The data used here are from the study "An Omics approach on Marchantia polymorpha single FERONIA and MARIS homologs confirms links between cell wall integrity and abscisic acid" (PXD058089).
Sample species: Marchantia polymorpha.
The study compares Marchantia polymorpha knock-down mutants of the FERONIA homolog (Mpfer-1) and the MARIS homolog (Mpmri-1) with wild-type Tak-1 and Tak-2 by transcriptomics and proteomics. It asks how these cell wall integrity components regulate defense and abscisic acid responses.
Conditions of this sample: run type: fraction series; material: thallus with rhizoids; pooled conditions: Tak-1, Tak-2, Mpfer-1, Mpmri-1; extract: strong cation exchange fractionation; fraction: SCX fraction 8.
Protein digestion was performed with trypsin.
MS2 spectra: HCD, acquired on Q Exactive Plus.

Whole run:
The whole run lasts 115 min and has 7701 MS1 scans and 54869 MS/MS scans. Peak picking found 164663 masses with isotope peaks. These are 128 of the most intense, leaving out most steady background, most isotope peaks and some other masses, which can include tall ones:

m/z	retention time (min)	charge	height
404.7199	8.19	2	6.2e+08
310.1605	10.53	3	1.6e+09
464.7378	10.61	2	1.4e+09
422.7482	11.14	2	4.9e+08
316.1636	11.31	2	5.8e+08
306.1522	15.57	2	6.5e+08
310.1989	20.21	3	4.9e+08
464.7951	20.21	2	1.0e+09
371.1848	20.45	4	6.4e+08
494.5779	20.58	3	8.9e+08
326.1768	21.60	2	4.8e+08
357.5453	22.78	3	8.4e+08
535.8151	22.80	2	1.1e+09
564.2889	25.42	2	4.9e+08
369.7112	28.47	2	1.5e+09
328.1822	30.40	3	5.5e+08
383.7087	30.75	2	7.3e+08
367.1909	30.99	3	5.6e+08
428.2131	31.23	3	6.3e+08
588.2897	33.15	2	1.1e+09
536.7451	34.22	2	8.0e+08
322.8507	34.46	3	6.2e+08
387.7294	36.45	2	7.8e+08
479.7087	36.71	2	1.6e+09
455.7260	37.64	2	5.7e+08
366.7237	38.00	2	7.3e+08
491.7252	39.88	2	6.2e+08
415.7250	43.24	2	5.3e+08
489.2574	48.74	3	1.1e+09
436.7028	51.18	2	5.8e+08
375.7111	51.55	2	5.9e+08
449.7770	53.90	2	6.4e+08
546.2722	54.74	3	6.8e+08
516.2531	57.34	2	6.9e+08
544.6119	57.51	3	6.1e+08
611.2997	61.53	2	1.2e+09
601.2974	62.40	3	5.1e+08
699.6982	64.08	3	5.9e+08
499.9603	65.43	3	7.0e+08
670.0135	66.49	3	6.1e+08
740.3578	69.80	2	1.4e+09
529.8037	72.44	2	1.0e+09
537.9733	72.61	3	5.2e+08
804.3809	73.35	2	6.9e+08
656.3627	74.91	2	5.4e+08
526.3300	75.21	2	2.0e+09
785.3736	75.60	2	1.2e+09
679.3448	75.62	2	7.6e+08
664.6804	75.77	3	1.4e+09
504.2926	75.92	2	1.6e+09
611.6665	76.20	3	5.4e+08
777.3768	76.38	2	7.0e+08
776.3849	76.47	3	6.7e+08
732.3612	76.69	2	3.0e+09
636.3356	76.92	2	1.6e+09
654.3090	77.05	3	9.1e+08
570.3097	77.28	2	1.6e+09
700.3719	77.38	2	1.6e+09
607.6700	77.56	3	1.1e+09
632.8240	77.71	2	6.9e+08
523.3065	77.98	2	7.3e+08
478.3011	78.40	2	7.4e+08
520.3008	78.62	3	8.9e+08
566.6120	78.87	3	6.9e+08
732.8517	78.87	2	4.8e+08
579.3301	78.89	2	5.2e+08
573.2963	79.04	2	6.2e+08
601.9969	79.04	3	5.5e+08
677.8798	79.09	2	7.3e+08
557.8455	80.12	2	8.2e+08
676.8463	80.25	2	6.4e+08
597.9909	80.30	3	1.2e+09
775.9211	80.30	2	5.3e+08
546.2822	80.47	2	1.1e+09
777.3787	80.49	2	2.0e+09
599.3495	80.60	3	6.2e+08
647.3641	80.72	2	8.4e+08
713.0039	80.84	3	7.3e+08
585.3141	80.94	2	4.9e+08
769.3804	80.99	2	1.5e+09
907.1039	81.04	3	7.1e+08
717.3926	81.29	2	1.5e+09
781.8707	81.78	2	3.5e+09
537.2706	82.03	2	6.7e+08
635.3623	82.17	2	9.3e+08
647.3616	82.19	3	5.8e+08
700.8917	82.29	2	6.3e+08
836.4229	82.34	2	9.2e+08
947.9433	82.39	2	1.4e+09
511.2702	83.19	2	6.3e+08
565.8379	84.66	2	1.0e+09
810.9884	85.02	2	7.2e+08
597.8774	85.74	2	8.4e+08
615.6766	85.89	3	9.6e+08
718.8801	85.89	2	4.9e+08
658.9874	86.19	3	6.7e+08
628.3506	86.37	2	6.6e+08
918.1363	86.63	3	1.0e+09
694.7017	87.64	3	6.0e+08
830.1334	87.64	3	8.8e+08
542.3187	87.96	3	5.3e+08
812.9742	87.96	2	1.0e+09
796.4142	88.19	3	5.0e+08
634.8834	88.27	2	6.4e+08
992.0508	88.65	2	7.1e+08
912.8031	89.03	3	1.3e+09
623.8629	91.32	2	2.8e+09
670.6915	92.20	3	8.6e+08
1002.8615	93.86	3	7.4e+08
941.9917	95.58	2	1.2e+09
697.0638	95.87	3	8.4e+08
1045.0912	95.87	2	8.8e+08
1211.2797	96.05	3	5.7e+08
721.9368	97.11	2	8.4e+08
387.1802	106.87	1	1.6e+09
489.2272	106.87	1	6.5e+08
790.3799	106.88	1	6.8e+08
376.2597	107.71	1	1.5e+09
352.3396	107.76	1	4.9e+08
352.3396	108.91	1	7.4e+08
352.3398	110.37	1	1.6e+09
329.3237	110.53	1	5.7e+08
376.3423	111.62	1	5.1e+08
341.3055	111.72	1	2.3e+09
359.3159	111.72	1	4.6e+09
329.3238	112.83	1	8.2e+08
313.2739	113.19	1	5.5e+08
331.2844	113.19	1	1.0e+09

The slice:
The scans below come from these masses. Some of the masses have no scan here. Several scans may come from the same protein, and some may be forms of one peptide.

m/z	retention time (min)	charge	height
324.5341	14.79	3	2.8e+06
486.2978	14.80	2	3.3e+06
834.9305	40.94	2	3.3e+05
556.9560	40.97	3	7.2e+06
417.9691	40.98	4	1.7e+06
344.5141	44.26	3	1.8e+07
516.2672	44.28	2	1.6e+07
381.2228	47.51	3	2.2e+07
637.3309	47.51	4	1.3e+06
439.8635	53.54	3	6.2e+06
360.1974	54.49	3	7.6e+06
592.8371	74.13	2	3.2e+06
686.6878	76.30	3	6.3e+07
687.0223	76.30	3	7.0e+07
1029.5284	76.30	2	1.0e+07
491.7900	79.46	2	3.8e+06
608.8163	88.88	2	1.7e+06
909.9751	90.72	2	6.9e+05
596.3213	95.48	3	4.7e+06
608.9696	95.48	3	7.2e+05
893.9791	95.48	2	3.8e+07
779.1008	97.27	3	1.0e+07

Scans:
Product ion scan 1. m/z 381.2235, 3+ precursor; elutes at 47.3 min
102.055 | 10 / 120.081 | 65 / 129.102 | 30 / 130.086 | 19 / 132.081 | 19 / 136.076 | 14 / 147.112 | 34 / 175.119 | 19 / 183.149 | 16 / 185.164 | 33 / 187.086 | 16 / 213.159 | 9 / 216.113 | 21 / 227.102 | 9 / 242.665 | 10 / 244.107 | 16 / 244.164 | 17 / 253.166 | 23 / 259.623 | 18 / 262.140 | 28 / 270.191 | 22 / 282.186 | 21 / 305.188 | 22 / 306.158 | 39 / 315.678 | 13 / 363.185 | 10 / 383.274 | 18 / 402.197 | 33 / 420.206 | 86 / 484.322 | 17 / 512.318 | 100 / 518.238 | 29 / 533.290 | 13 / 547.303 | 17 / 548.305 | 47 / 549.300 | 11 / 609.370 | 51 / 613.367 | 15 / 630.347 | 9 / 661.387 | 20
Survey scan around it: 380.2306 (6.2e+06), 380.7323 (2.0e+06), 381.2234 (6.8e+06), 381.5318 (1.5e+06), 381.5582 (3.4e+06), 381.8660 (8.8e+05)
Interpretation: LRLEPIGTDK, 0.99
Annotation:
102.055 imm E
129.102 y1-H2O
130.086 y1-NH3
147.112 y1
227.102 internal-EP
253.166 b2-NH3
262.140 y2
270.191 b2
305.188 b5(2+)
315.678 y6(2+)
363.185 y3
383.274 b3
402.197 y4-H2O
420.206 y4
484.322 a4
512.318 b4
533.290 y5
609.370 b5
630.347 y6

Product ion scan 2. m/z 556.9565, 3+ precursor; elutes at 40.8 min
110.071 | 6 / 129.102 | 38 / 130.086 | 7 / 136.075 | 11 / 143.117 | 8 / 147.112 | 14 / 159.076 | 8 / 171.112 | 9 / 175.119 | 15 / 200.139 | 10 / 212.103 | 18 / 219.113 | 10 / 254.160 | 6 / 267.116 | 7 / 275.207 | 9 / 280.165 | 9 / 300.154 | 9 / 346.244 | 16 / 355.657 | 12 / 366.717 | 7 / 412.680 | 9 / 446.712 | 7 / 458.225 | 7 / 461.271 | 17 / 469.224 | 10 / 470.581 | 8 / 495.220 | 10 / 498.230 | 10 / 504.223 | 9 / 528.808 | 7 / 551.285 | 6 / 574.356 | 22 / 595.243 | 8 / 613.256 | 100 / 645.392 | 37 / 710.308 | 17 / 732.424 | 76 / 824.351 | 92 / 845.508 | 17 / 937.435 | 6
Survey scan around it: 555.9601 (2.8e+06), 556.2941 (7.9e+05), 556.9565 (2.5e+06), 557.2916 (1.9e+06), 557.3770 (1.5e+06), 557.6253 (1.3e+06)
Interpretation: RPEDDPNLSALDAKK, 0.99
Annotation:
129.102 y1-H2O
130.086 y1-NH3
147.112 y1
159.076 internal-SA
200.139 internal-AK
212.103 internal-PN
254.160 b2
275.207 y2
300.154 internal-ALD
346.244 y3
355.657 b6(2+)
366.717 y7(2+)
412.680 b7(2+)
461.271 y4
469.224 b8(2+)
498.230 b4
504.223 b9-NH3(2+)
528.808 y10(2+)
551.285 precursor-NH3(3+)
574.356 y5
595.243 b5-H2O
613.256 b5
645.392 y6
710.308 b6
732.424 y7
824.351 b7
845.508 y8
937.435 b8

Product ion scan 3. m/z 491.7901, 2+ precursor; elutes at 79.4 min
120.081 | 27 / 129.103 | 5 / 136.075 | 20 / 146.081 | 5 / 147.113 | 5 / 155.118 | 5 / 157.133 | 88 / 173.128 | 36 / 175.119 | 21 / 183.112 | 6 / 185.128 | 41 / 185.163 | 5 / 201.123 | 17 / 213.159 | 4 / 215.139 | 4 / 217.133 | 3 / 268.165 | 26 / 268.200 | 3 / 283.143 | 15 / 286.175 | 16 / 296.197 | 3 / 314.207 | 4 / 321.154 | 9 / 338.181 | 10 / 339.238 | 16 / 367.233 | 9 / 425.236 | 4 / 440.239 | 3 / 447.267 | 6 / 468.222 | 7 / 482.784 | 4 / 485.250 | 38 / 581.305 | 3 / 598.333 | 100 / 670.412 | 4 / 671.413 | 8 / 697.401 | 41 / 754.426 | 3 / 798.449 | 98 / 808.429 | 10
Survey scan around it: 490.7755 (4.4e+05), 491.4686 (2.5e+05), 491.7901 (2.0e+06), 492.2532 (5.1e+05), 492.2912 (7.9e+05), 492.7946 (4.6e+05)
Interpretation: ALTVLFYR, 0.99
Annotation:
120.081 imm F
136.075 imm Y
157.133 a2
173.128 internal-TV-CO
175.119 y1
183.112 internal-TV-H2O
185.128 b2
185.163 internal-VL-CO
201.123 internal-TV
213.159 internal-VL
215.139 internal-LT
268.165 b3-H2O
286.175 b3
296.197 internal-LTV-H2O
314.207 internal-LTV
321.154 y2-NH3
338.181 y2
367.233 b4-H2O
447.267 y7-H2O(2+)
468.222 y3-NH3
482.784 precursor-H2O(2+)
485.250 y3
581.305 y4-NH3
598.333 y4
697.401 y5
798.449 y6

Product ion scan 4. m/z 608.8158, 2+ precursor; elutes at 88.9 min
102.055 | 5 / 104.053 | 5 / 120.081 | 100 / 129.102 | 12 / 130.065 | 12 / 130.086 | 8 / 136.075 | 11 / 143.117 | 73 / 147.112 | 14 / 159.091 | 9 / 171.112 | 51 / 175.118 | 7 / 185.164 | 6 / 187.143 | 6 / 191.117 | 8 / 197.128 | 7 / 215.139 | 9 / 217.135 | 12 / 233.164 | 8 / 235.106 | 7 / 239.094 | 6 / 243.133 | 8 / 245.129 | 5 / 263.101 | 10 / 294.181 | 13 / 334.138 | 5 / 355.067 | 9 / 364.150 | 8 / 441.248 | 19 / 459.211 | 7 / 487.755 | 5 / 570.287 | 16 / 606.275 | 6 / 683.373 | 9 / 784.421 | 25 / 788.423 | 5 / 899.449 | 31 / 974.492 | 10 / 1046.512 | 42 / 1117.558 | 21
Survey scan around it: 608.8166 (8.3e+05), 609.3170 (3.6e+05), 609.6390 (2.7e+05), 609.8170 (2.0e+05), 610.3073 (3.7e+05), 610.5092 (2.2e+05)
Interpretation: VAFDTLEFFK, 0.99
Annotation:
102.055 imm E
120.081 imm F
129.102 y1-H2O
130.086 y1-NH3
143.117 a2
147.112 y1
171.112 b2
187.143 internal-TL-CO
197.128 internal-TL-H2O
215.139 internal-TL
235.106 internal-FD-CO
243.133 internal-LE
263.101 internal-FD
294.181 y2
334.138 internal-AFD
364.150 internal-FDT
441.248 y3
459.211 internal-DTLE
570.287 y4
683.373 y5
784.421 y6
899.449 y7
1046.512 y8
1117.558 y9

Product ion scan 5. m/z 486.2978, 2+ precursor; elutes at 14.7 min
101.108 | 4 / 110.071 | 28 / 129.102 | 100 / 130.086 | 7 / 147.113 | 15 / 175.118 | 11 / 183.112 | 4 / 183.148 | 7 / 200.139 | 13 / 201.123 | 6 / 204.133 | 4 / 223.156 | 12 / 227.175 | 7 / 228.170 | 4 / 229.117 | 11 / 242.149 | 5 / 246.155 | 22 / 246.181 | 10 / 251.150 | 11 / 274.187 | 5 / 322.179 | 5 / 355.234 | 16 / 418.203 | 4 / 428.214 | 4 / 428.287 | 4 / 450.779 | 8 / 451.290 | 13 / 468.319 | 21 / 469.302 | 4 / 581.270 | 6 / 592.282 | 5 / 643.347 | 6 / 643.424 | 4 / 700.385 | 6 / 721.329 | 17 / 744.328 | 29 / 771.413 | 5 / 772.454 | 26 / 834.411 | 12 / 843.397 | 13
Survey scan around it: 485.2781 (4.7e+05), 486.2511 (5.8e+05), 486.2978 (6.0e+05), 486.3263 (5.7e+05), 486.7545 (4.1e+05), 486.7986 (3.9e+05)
Interpretation: AKEVQAVVK, 0.99
Annotation:
101.108 imm K
129.102 y1-H2O
130.086 y1-NH3
147.113 y1
183.112 b2-NH3
200.139 b2
228.170 y2-H2O
246.181 y2
450.779 y8(2+)
772.454 y7

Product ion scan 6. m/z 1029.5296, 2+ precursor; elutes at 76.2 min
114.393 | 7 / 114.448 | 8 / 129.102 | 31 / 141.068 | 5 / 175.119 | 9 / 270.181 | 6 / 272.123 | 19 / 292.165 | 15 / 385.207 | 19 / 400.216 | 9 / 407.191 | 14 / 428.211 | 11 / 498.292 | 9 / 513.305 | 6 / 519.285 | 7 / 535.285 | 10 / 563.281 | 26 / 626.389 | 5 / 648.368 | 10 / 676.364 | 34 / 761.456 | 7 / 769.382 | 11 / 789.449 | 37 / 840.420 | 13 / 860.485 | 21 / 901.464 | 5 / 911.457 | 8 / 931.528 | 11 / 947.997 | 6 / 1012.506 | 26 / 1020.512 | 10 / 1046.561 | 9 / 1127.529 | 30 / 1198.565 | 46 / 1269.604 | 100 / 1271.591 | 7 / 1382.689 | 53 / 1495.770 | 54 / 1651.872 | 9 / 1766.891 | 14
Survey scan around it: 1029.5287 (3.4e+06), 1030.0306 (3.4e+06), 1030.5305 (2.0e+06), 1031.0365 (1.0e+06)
Interpretation: YKDGVLIAADTAASYGSTVR, 0.99
Annotation:
175.119 y1
270.181 internal-GVL
272.123 internal-DGV
292.165 b2
385.207 internal-DGVL
400.216 internal-KDGV
407.191 b3
519.285 y5
535.285 a5
563.281 b5
648.368 a6
676.364 b6
761.456 a7
769.382 y7
789.449 b7
840.420 y8
860.485 b8
911.457 y9
931.528 b9
947.997 y19(2+)
1012.506 y10
1020.512 precursor-H2O(2+)
1127.529 y11
1198.565 y12
1269.604 y13
1382.689 y14
1495.770 y15
1651.872 y17
1766.891 y18

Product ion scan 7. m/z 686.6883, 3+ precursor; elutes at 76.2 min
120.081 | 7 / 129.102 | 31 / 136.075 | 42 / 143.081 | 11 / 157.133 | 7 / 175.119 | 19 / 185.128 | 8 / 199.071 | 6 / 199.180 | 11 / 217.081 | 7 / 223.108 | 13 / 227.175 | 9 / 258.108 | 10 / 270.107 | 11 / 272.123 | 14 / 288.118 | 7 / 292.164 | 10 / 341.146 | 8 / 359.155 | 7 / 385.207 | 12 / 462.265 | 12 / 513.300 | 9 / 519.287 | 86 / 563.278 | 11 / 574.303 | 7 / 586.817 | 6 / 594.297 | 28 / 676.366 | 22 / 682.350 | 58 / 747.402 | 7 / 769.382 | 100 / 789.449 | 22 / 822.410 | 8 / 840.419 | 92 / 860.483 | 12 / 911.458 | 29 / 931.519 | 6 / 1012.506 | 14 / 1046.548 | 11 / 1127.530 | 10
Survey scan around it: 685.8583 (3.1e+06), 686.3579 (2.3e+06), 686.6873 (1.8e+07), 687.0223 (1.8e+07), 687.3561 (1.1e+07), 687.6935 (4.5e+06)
The same neutral mass as scan 6, at another charge and at about the same time. Shared peaks include scan 6's b9, y1, y5, y7, y8, y9, y10 and y11.
Interpretation: YKDGVLIAADTAASYGSTVR, 0.99
Annotation:
136.075 imm Y
143.081 internal-AA
157.133 internal-IA-CO
175.119 y1
185.128 internal-IA
199.071 internal-DT-H2O
199.180 internal-LI-CO
217.081 internal-DT
227.175 internal-LI
258.108 internal-AAD
270.107 internal-ADT-H2O
272.123 internal-DGV
288.118 internal-ADT
292.164 b2
359.155 internal-AADT
385.207 internal-DGVL
462.265 y4
519.287 y5
563.278 b5
574.303 b11(2+)
676.366 b6
682.350 y6
769.382 y7
789.449 b7
822.410 y8-H2O
840.419 y8
860.483 b8
911.458 y9
931.519 b9
1012.506 y10
1046.548 b10
1127.530 y11

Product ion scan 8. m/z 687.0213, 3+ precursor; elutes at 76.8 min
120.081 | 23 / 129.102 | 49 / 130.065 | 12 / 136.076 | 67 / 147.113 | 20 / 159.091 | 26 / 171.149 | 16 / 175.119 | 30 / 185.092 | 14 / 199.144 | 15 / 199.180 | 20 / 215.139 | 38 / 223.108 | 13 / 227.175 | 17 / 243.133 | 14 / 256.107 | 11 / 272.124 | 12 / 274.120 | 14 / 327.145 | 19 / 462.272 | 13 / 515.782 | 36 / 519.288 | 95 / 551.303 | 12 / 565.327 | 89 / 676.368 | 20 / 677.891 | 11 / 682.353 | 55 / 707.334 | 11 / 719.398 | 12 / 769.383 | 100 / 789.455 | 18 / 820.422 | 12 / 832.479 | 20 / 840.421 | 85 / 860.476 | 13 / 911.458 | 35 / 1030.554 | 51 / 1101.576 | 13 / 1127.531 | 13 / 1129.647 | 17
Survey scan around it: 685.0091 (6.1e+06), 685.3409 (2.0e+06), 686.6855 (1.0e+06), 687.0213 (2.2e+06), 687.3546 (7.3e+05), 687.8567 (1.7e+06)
Interpretation: YKDGVLIAADTAASYGSTVR at M+1, 0.99
Annotation:
136.076 imm Y
175.119 y1
199.180 internal-LI-CO
227.175 internal-LI
272.124 internal-DGV
462.272 y4
519.288 y5
676.368 b6
682.353 y6
769.383 y7
789.455 b7
840.421 y8
911.458 y9
1127.531 y11

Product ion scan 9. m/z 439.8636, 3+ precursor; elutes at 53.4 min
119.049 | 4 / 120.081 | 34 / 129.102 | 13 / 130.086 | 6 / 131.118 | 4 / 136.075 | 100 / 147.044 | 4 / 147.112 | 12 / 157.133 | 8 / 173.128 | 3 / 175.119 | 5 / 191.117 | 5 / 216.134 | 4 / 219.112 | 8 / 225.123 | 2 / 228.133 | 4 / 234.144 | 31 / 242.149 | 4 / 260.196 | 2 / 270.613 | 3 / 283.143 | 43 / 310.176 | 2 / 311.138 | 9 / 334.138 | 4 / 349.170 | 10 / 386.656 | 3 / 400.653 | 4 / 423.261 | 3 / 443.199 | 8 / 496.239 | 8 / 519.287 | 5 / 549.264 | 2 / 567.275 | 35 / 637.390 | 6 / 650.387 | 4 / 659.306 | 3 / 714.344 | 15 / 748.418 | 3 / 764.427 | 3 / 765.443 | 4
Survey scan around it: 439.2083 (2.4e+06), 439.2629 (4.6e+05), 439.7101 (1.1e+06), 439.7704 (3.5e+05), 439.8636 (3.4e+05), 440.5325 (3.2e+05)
Interpretation: not identified

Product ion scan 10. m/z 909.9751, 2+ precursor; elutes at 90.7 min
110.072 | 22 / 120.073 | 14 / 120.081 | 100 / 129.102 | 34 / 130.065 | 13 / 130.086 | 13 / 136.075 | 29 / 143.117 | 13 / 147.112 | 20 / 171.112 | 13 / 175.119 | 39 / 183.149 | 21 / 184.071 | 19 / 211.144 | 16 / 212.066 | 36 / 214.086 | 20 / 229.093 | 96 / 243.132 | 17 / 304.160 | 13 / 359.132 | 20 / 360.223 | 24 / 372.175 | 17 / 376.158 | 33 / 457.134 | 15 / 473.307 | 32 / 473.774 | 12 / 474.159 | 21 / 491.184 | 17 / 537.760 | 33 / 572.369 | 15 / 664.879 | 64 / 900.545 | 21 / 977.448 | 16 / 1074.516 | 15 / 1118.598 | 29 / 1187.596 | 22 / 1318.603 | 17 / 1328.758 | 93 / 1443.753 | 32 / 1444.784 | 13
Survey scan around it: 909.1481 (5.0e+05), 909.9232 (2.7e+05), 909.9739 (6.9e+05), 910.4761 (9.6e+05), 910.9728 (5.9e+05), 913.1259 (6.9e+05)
Interpretation: NNFDPLW(diox)NTLVLGGVK, 0.90
Annotation:
120.081 imm F
129.102 y1-H2O
130.086 y1-NH3
143.117 internal-LG-CO
147.112 y1
171.112 internal-LG
183.149 internal-PL-CO
211.144 internal-PL
212.066 b2-NH3
229.093 b2
359.132 b3-NH3
360.223 y4
376.158 b3
473.307 y5
474.159 b4-NH3
491.184 b4
572.369 y6
664.879 y12(2+)
900.545 y9
1328.758 y12

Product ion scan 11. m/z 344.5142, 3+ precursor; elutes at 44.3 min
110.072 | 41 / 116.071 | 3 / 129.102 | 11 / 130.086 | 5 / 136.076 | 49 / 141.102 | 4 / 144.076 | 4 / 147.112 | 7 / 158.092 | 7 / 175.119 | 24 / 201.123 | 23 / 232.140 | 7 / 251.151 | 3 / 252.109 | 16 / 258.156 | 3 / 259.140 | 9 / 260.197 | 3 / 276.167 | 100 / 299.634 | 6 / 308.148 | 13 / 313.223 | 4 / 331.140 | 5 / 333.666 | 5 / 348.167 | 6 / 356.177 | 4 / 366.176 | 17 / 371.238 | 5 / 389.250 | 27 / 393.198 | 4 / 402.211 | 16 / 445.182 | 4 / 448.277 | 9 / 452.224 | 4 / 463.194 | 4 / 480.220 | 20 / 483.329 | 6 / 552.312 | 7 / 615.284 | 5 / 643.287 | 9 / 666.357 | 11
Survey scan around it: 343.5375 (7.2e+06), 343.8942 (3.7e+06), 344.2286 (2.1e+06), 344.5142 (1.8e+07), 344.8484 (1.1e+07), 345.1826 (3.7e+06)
Interpretation: DIHNYLTR, 0.99
Annotation:
110.072 imm H
136.076 imm Y
158.092 y1-NH3
175.119 y1
201.123 a2
251.151 internal-IH
252.109 internal-HN
258.156 y2-H2O
259.140 y2-NH3
276.167 y2
348.167 b3-H2O
366.176 b3
371.238 y3-H2O
389.250 y3
402.211 y6(2+)
452.224 a4
463.194 b4-NH3
480.220 b4
552.312 y4
615.284 a5
643.287 b5
666.357 y5

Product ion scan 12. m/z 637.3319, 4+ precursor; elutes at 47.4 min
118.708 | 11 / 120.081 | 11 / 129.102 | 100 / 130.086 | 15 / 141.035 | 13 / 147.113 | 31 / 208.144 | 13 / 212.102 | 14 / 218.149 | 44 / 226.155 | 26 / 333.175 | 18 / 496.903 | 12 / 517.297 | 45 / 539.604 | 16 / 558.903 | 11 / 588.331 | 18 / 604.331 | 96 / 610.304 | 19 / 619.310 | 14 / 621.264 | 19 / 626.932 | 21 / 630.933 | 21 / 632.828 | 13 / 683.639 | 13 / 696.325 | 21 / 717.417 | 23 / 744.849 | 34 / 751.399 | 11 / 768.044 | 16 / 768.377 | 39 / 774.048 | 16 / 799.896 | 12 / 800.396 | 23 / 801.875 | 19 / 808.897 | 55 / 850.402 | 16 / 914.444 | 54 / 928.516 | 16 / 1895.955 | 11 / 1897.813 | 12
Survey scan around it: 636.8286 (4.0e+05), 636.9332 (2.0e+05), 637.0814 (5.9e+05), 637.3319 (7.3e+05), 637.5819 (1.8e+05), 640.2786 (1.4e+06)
Interpretation: KPPPTPEEKRPEDDPNLSALDAK at M+2, 0.90
Annotation:
129.102 y1-H2O
130.086 y1-NH3
147.113 y1
208.144 b2-H2O
212.102 internal-PN
218.149 y2
226.155 b2
333.175 y3
517.297 y5
539.604 b14(3+)
604.331 y6
619.310 internal-PPPTPE
717.417 y7
751.399 b13(2+)
799.896 b14-H2O(2+)
800.396 b14-NH3(2+)
808.897 b14(2+)
914.444 b16(2+)
928.516 y9

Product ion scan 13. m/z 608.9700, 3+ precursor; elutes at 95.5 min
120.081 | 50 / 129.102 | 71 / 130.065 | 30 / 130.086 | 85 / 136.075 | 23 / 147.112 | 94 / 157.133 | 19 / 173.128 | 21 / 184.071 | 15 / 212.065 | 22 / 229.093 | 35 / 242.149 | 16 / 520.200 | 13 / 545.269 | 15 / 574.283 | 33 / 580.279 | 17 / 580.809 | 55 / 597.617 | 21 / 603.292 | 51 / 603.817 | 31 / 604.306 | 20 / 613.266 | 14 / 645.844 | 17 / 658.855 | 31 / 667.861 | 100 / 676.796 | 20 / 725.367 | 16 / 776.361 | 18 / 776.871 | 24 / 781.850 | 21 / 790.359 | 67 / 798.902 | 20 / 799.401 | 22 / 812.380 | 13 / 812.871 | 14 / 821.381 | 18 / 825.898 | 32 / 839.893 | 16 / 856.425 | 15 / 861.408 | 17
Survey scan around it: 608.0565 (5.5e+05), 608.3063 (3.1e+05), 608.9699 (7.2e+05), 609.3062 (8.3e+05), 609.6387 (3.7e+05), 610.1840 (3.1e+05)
Interpretation: NNFDPLWNTLVLGGVK with a calcium ion in place of two protons (+37.947 Da) (unlocalised), 0.30
Annotation:
120.081 imm F
129.102 y1-H2O
130.086 y1-NH3
147.112 y1
212.065 b2-NH3
229.093 b2
603.292 precursor-NH3(3+)
725.367 y13(2+)
798.902 y14(2+)
799.401 y14(2+) iso1

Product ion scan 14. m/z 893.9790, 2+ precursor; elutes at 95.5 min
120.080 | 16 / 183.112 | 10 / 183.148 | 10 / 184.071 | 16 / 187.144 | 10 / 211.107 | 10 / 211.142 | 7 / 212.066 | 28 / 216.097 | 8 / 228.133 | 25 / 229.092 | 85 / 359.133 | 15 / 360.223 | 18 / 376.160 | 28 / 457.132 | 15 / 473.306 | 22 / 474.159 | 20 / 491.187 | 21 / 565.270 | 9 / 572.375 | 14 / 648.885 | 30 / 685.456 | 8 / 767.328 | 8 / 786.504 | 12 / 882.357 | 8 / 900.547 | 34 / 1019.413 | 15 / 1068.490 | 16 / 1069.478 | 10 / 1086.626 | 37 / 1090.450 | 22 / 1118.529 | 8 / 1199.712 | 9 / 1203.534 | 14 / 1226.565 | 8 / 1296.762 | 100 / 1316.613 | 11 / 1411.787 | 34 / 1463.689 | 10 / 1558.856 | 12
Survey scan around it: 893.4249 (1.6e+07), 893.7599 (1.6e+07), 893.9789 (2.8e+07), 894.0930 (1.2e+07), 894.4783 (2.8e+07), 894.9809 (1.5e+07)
Against scan 10, this peptide measures about 31.99 Da lighter. Shared peaks include scan 10's b2, b3, b4, y4, y5, y6 and y9. Moved by the same mass, divided by the ion's charge: scan 10's y12 to 1296.762, y12(2+) to 648.885.
Interpretation: NNFDPLWNTLVLGGVK, 0.99
Annotation:
120.080 imm F
183.148 internal-PL-CO
211.142 internal-PL
212.066 b2-NH3
216.097 internal-NT
228.133 internal-LGG
229.092 b2
359.133 b3-NH3
360.223 y4
376.160 b3
473.306 y5
474.159 b4-NH3
491.187 b4
572.375 y6
648.885 y12(2+)
685.456 y7
786.504 y8
900.547 y9
1086.626 y10
1199.712 y11
1296.762 y12
1411.787 y13
1558.856 y14

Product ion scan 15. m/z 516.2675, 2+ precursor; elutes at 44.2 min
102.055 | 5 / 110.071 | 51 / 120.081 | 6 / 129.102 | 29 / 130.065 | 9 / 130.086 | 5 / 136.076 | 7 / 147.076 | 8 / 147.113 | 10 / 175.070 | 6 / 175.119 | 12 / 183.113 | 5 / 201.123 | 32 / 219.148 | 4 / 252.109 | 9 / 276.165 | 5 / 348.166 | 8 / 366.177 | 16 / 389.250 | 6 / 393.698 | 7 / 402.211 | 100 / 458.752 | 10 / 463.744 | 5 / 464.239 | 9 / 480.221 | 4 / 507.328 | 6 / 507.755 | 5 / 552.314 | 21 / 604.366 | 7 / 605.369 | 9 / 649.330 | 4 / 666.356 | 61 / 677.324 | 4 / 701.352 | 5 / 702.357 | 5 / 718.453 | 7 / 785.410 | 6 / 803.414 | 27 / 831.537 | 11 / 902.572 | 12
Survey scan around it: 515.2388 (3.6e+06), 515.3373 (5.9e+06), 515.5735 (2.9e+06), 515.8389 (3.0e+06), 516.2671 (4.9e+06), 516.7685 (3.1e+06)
Same neutral mass as scan 11, in a different charge state and at about the same time. The peaks in common include that scan's b3, b4, y1, y2, y3, y4, y5 and y6(2+).
Interpretation: DIHNYLTR, 0.99
Annotation:
110.071 imm H
136.076 imm Y
175.119 y1
201.123 a2
252.109 internal-HN
276.165 y2
348.166 b3-H2O
366.177 b3
389.250 y3
393.698 y6-NH3(2+)
402.211 y6(2+)
458.752 y7(2+)
480.221 b4
507.755 precursor-NH3(2+)
552.314 y4
649.330 y5-NH3
666.356 y5
785.410 y6-H2O
803.414 y6

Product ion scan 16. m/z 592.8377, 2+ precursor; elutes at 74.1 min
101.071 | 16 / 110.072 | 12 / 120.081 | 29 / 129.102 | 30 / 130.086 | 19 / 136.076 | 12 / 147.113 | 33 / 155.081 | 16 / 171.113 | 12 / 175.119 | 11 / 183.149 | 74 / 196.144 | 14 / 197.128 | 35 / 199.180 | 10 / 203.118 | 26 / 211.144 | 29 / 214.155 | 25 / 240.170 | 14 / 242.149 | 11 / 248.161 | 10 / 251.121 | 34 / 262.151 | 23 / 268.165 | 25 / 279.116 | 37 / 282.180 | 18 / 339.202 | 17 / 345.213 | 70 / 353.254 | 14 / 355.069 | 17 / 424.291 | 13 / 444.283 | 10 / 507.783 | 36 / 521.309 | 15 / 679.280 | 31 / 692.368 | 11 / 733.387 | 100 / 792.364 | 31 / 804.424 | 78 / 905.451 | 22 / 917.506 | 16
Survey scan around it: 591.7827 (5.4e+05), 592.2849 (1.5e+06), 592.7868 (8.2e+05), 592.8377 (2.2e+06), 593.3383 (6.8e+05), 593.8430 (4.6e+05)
Interpretation: LGPIAPDGAFVK, 0.99
Annotation:
120.081 imm F
129.102 y1-H2O
130.086 y1-NH3
147.113 y1
171.113 b2
240.170 a3
268.165 b3
282.180 internal-PIA
339.202 internal-GPIA
507.783 y10(2+)
521.309 y5
733.387 y7
804.424 y8
917.506 y9

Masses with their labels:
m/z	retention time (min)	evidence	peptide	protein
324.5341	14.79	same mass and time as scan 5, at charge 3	AKEVQAVVK	Uncharacterized protein (A0A176WBD5)
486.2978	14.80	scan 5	AKEVQAVVK	Uncharacterized protein (A0A176WBD5)
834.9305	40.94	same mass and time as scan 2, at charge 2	RPEDDPNLSALDAKK	Uncharacterized protein (A0A176WBD5)
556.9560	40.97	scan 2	RPEDDPNLSALDAKK	Uncharacterized protein (A0A176WBD5)
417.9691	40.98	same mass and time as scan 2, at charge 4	RPEDDPNLSALDAKK	Uncharacterized protein (A0A176WBD5)
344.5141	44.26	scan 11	DIHNYLTR	Proteasome subunit beta (A0A176VZG3)
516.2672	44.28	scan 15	DIHNYLTR	Proteasome subunit beta (A0A176VZG3)
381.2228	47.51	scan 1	LRLEPIGTDK	Bet v I/Major latex protein domain-containing protein (A0A176VFH7)
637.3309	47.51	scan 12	KPPPTPEEKRPEDDPNLSALDAK at M+2	Uncharacterized protein (A0A176WBD5)
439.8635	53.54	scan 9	unknown	-
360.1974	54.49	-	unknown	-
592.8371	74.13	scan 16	LGPIAPDGAFVK	Bet v I/Major latex protein domain-containing protein (A0A176VFH7)
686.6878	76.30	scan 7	YKDGVLIAADTAASYGSTVR	Proteasome subunit beta (A0A176VZG3)
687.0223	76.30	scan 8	YKDGVLIAADTAASYGSTVR at M+1	Proteasome subunit beta (A0A176VZG3)
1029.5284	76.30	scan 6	YKDGVLIAADTAASYGSTVR	Proteasome subunit beta (A0A176VZG3)
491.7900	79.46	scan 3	ALTVLFYR	Proteasome subunit beta (A0A176VZG3)
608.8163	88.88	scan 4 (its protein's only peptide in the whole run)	VAFDTLEFFK	Uncharacterized protein (A0AAF6AK63) (rests on one peptide)
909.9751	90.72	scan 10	NNFDPLW(diox)NTLVLGGVK	Proteasome subunit beta (A0A176VZG3)
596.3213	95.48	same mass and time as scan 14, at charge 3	NNFDPLWNTLVLGGVK	Proteasome subunit beta (A0A176VZG3)
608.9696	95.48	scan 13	NNFDPLWNTLVLGGVK + a calcium ion in place of two protons (+37.947 Da) (site open) (only a guess)	Proteasome subunit beta (A0A176VZG3), if the peptide is right
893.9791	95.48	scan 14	NNFDPLWNTLVLGGVK	Proteasome subunit beta (A0A176VZG3)
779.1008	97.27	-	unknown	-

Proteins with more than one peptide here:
- Scans 1 and 16: 2 peptides of Bet v I/Major latex protein domain-containing protein (AXG93_1847s1200, A0A176VFH7). These scans cover residues 193-204 and 238-247 of its 291 residues.
- Scans 2, 5 and 12: 3 peptides of Uncharacterized protein (AXG93_4486s1060, A0A176WBD5). These scans cover residues 252-275 and 296-304 of its 315 residues.
- Scans 3, 6, 7, 8, 10, 11, 14 and 15: 4 peptides of Proteasome subunit beta (AXG93_3457s1260, A0A176VZG3). These scans cover residues 99-118, 170-177, 184-199 and 253-260 of its 306 residues. Scan 13 may belong here too.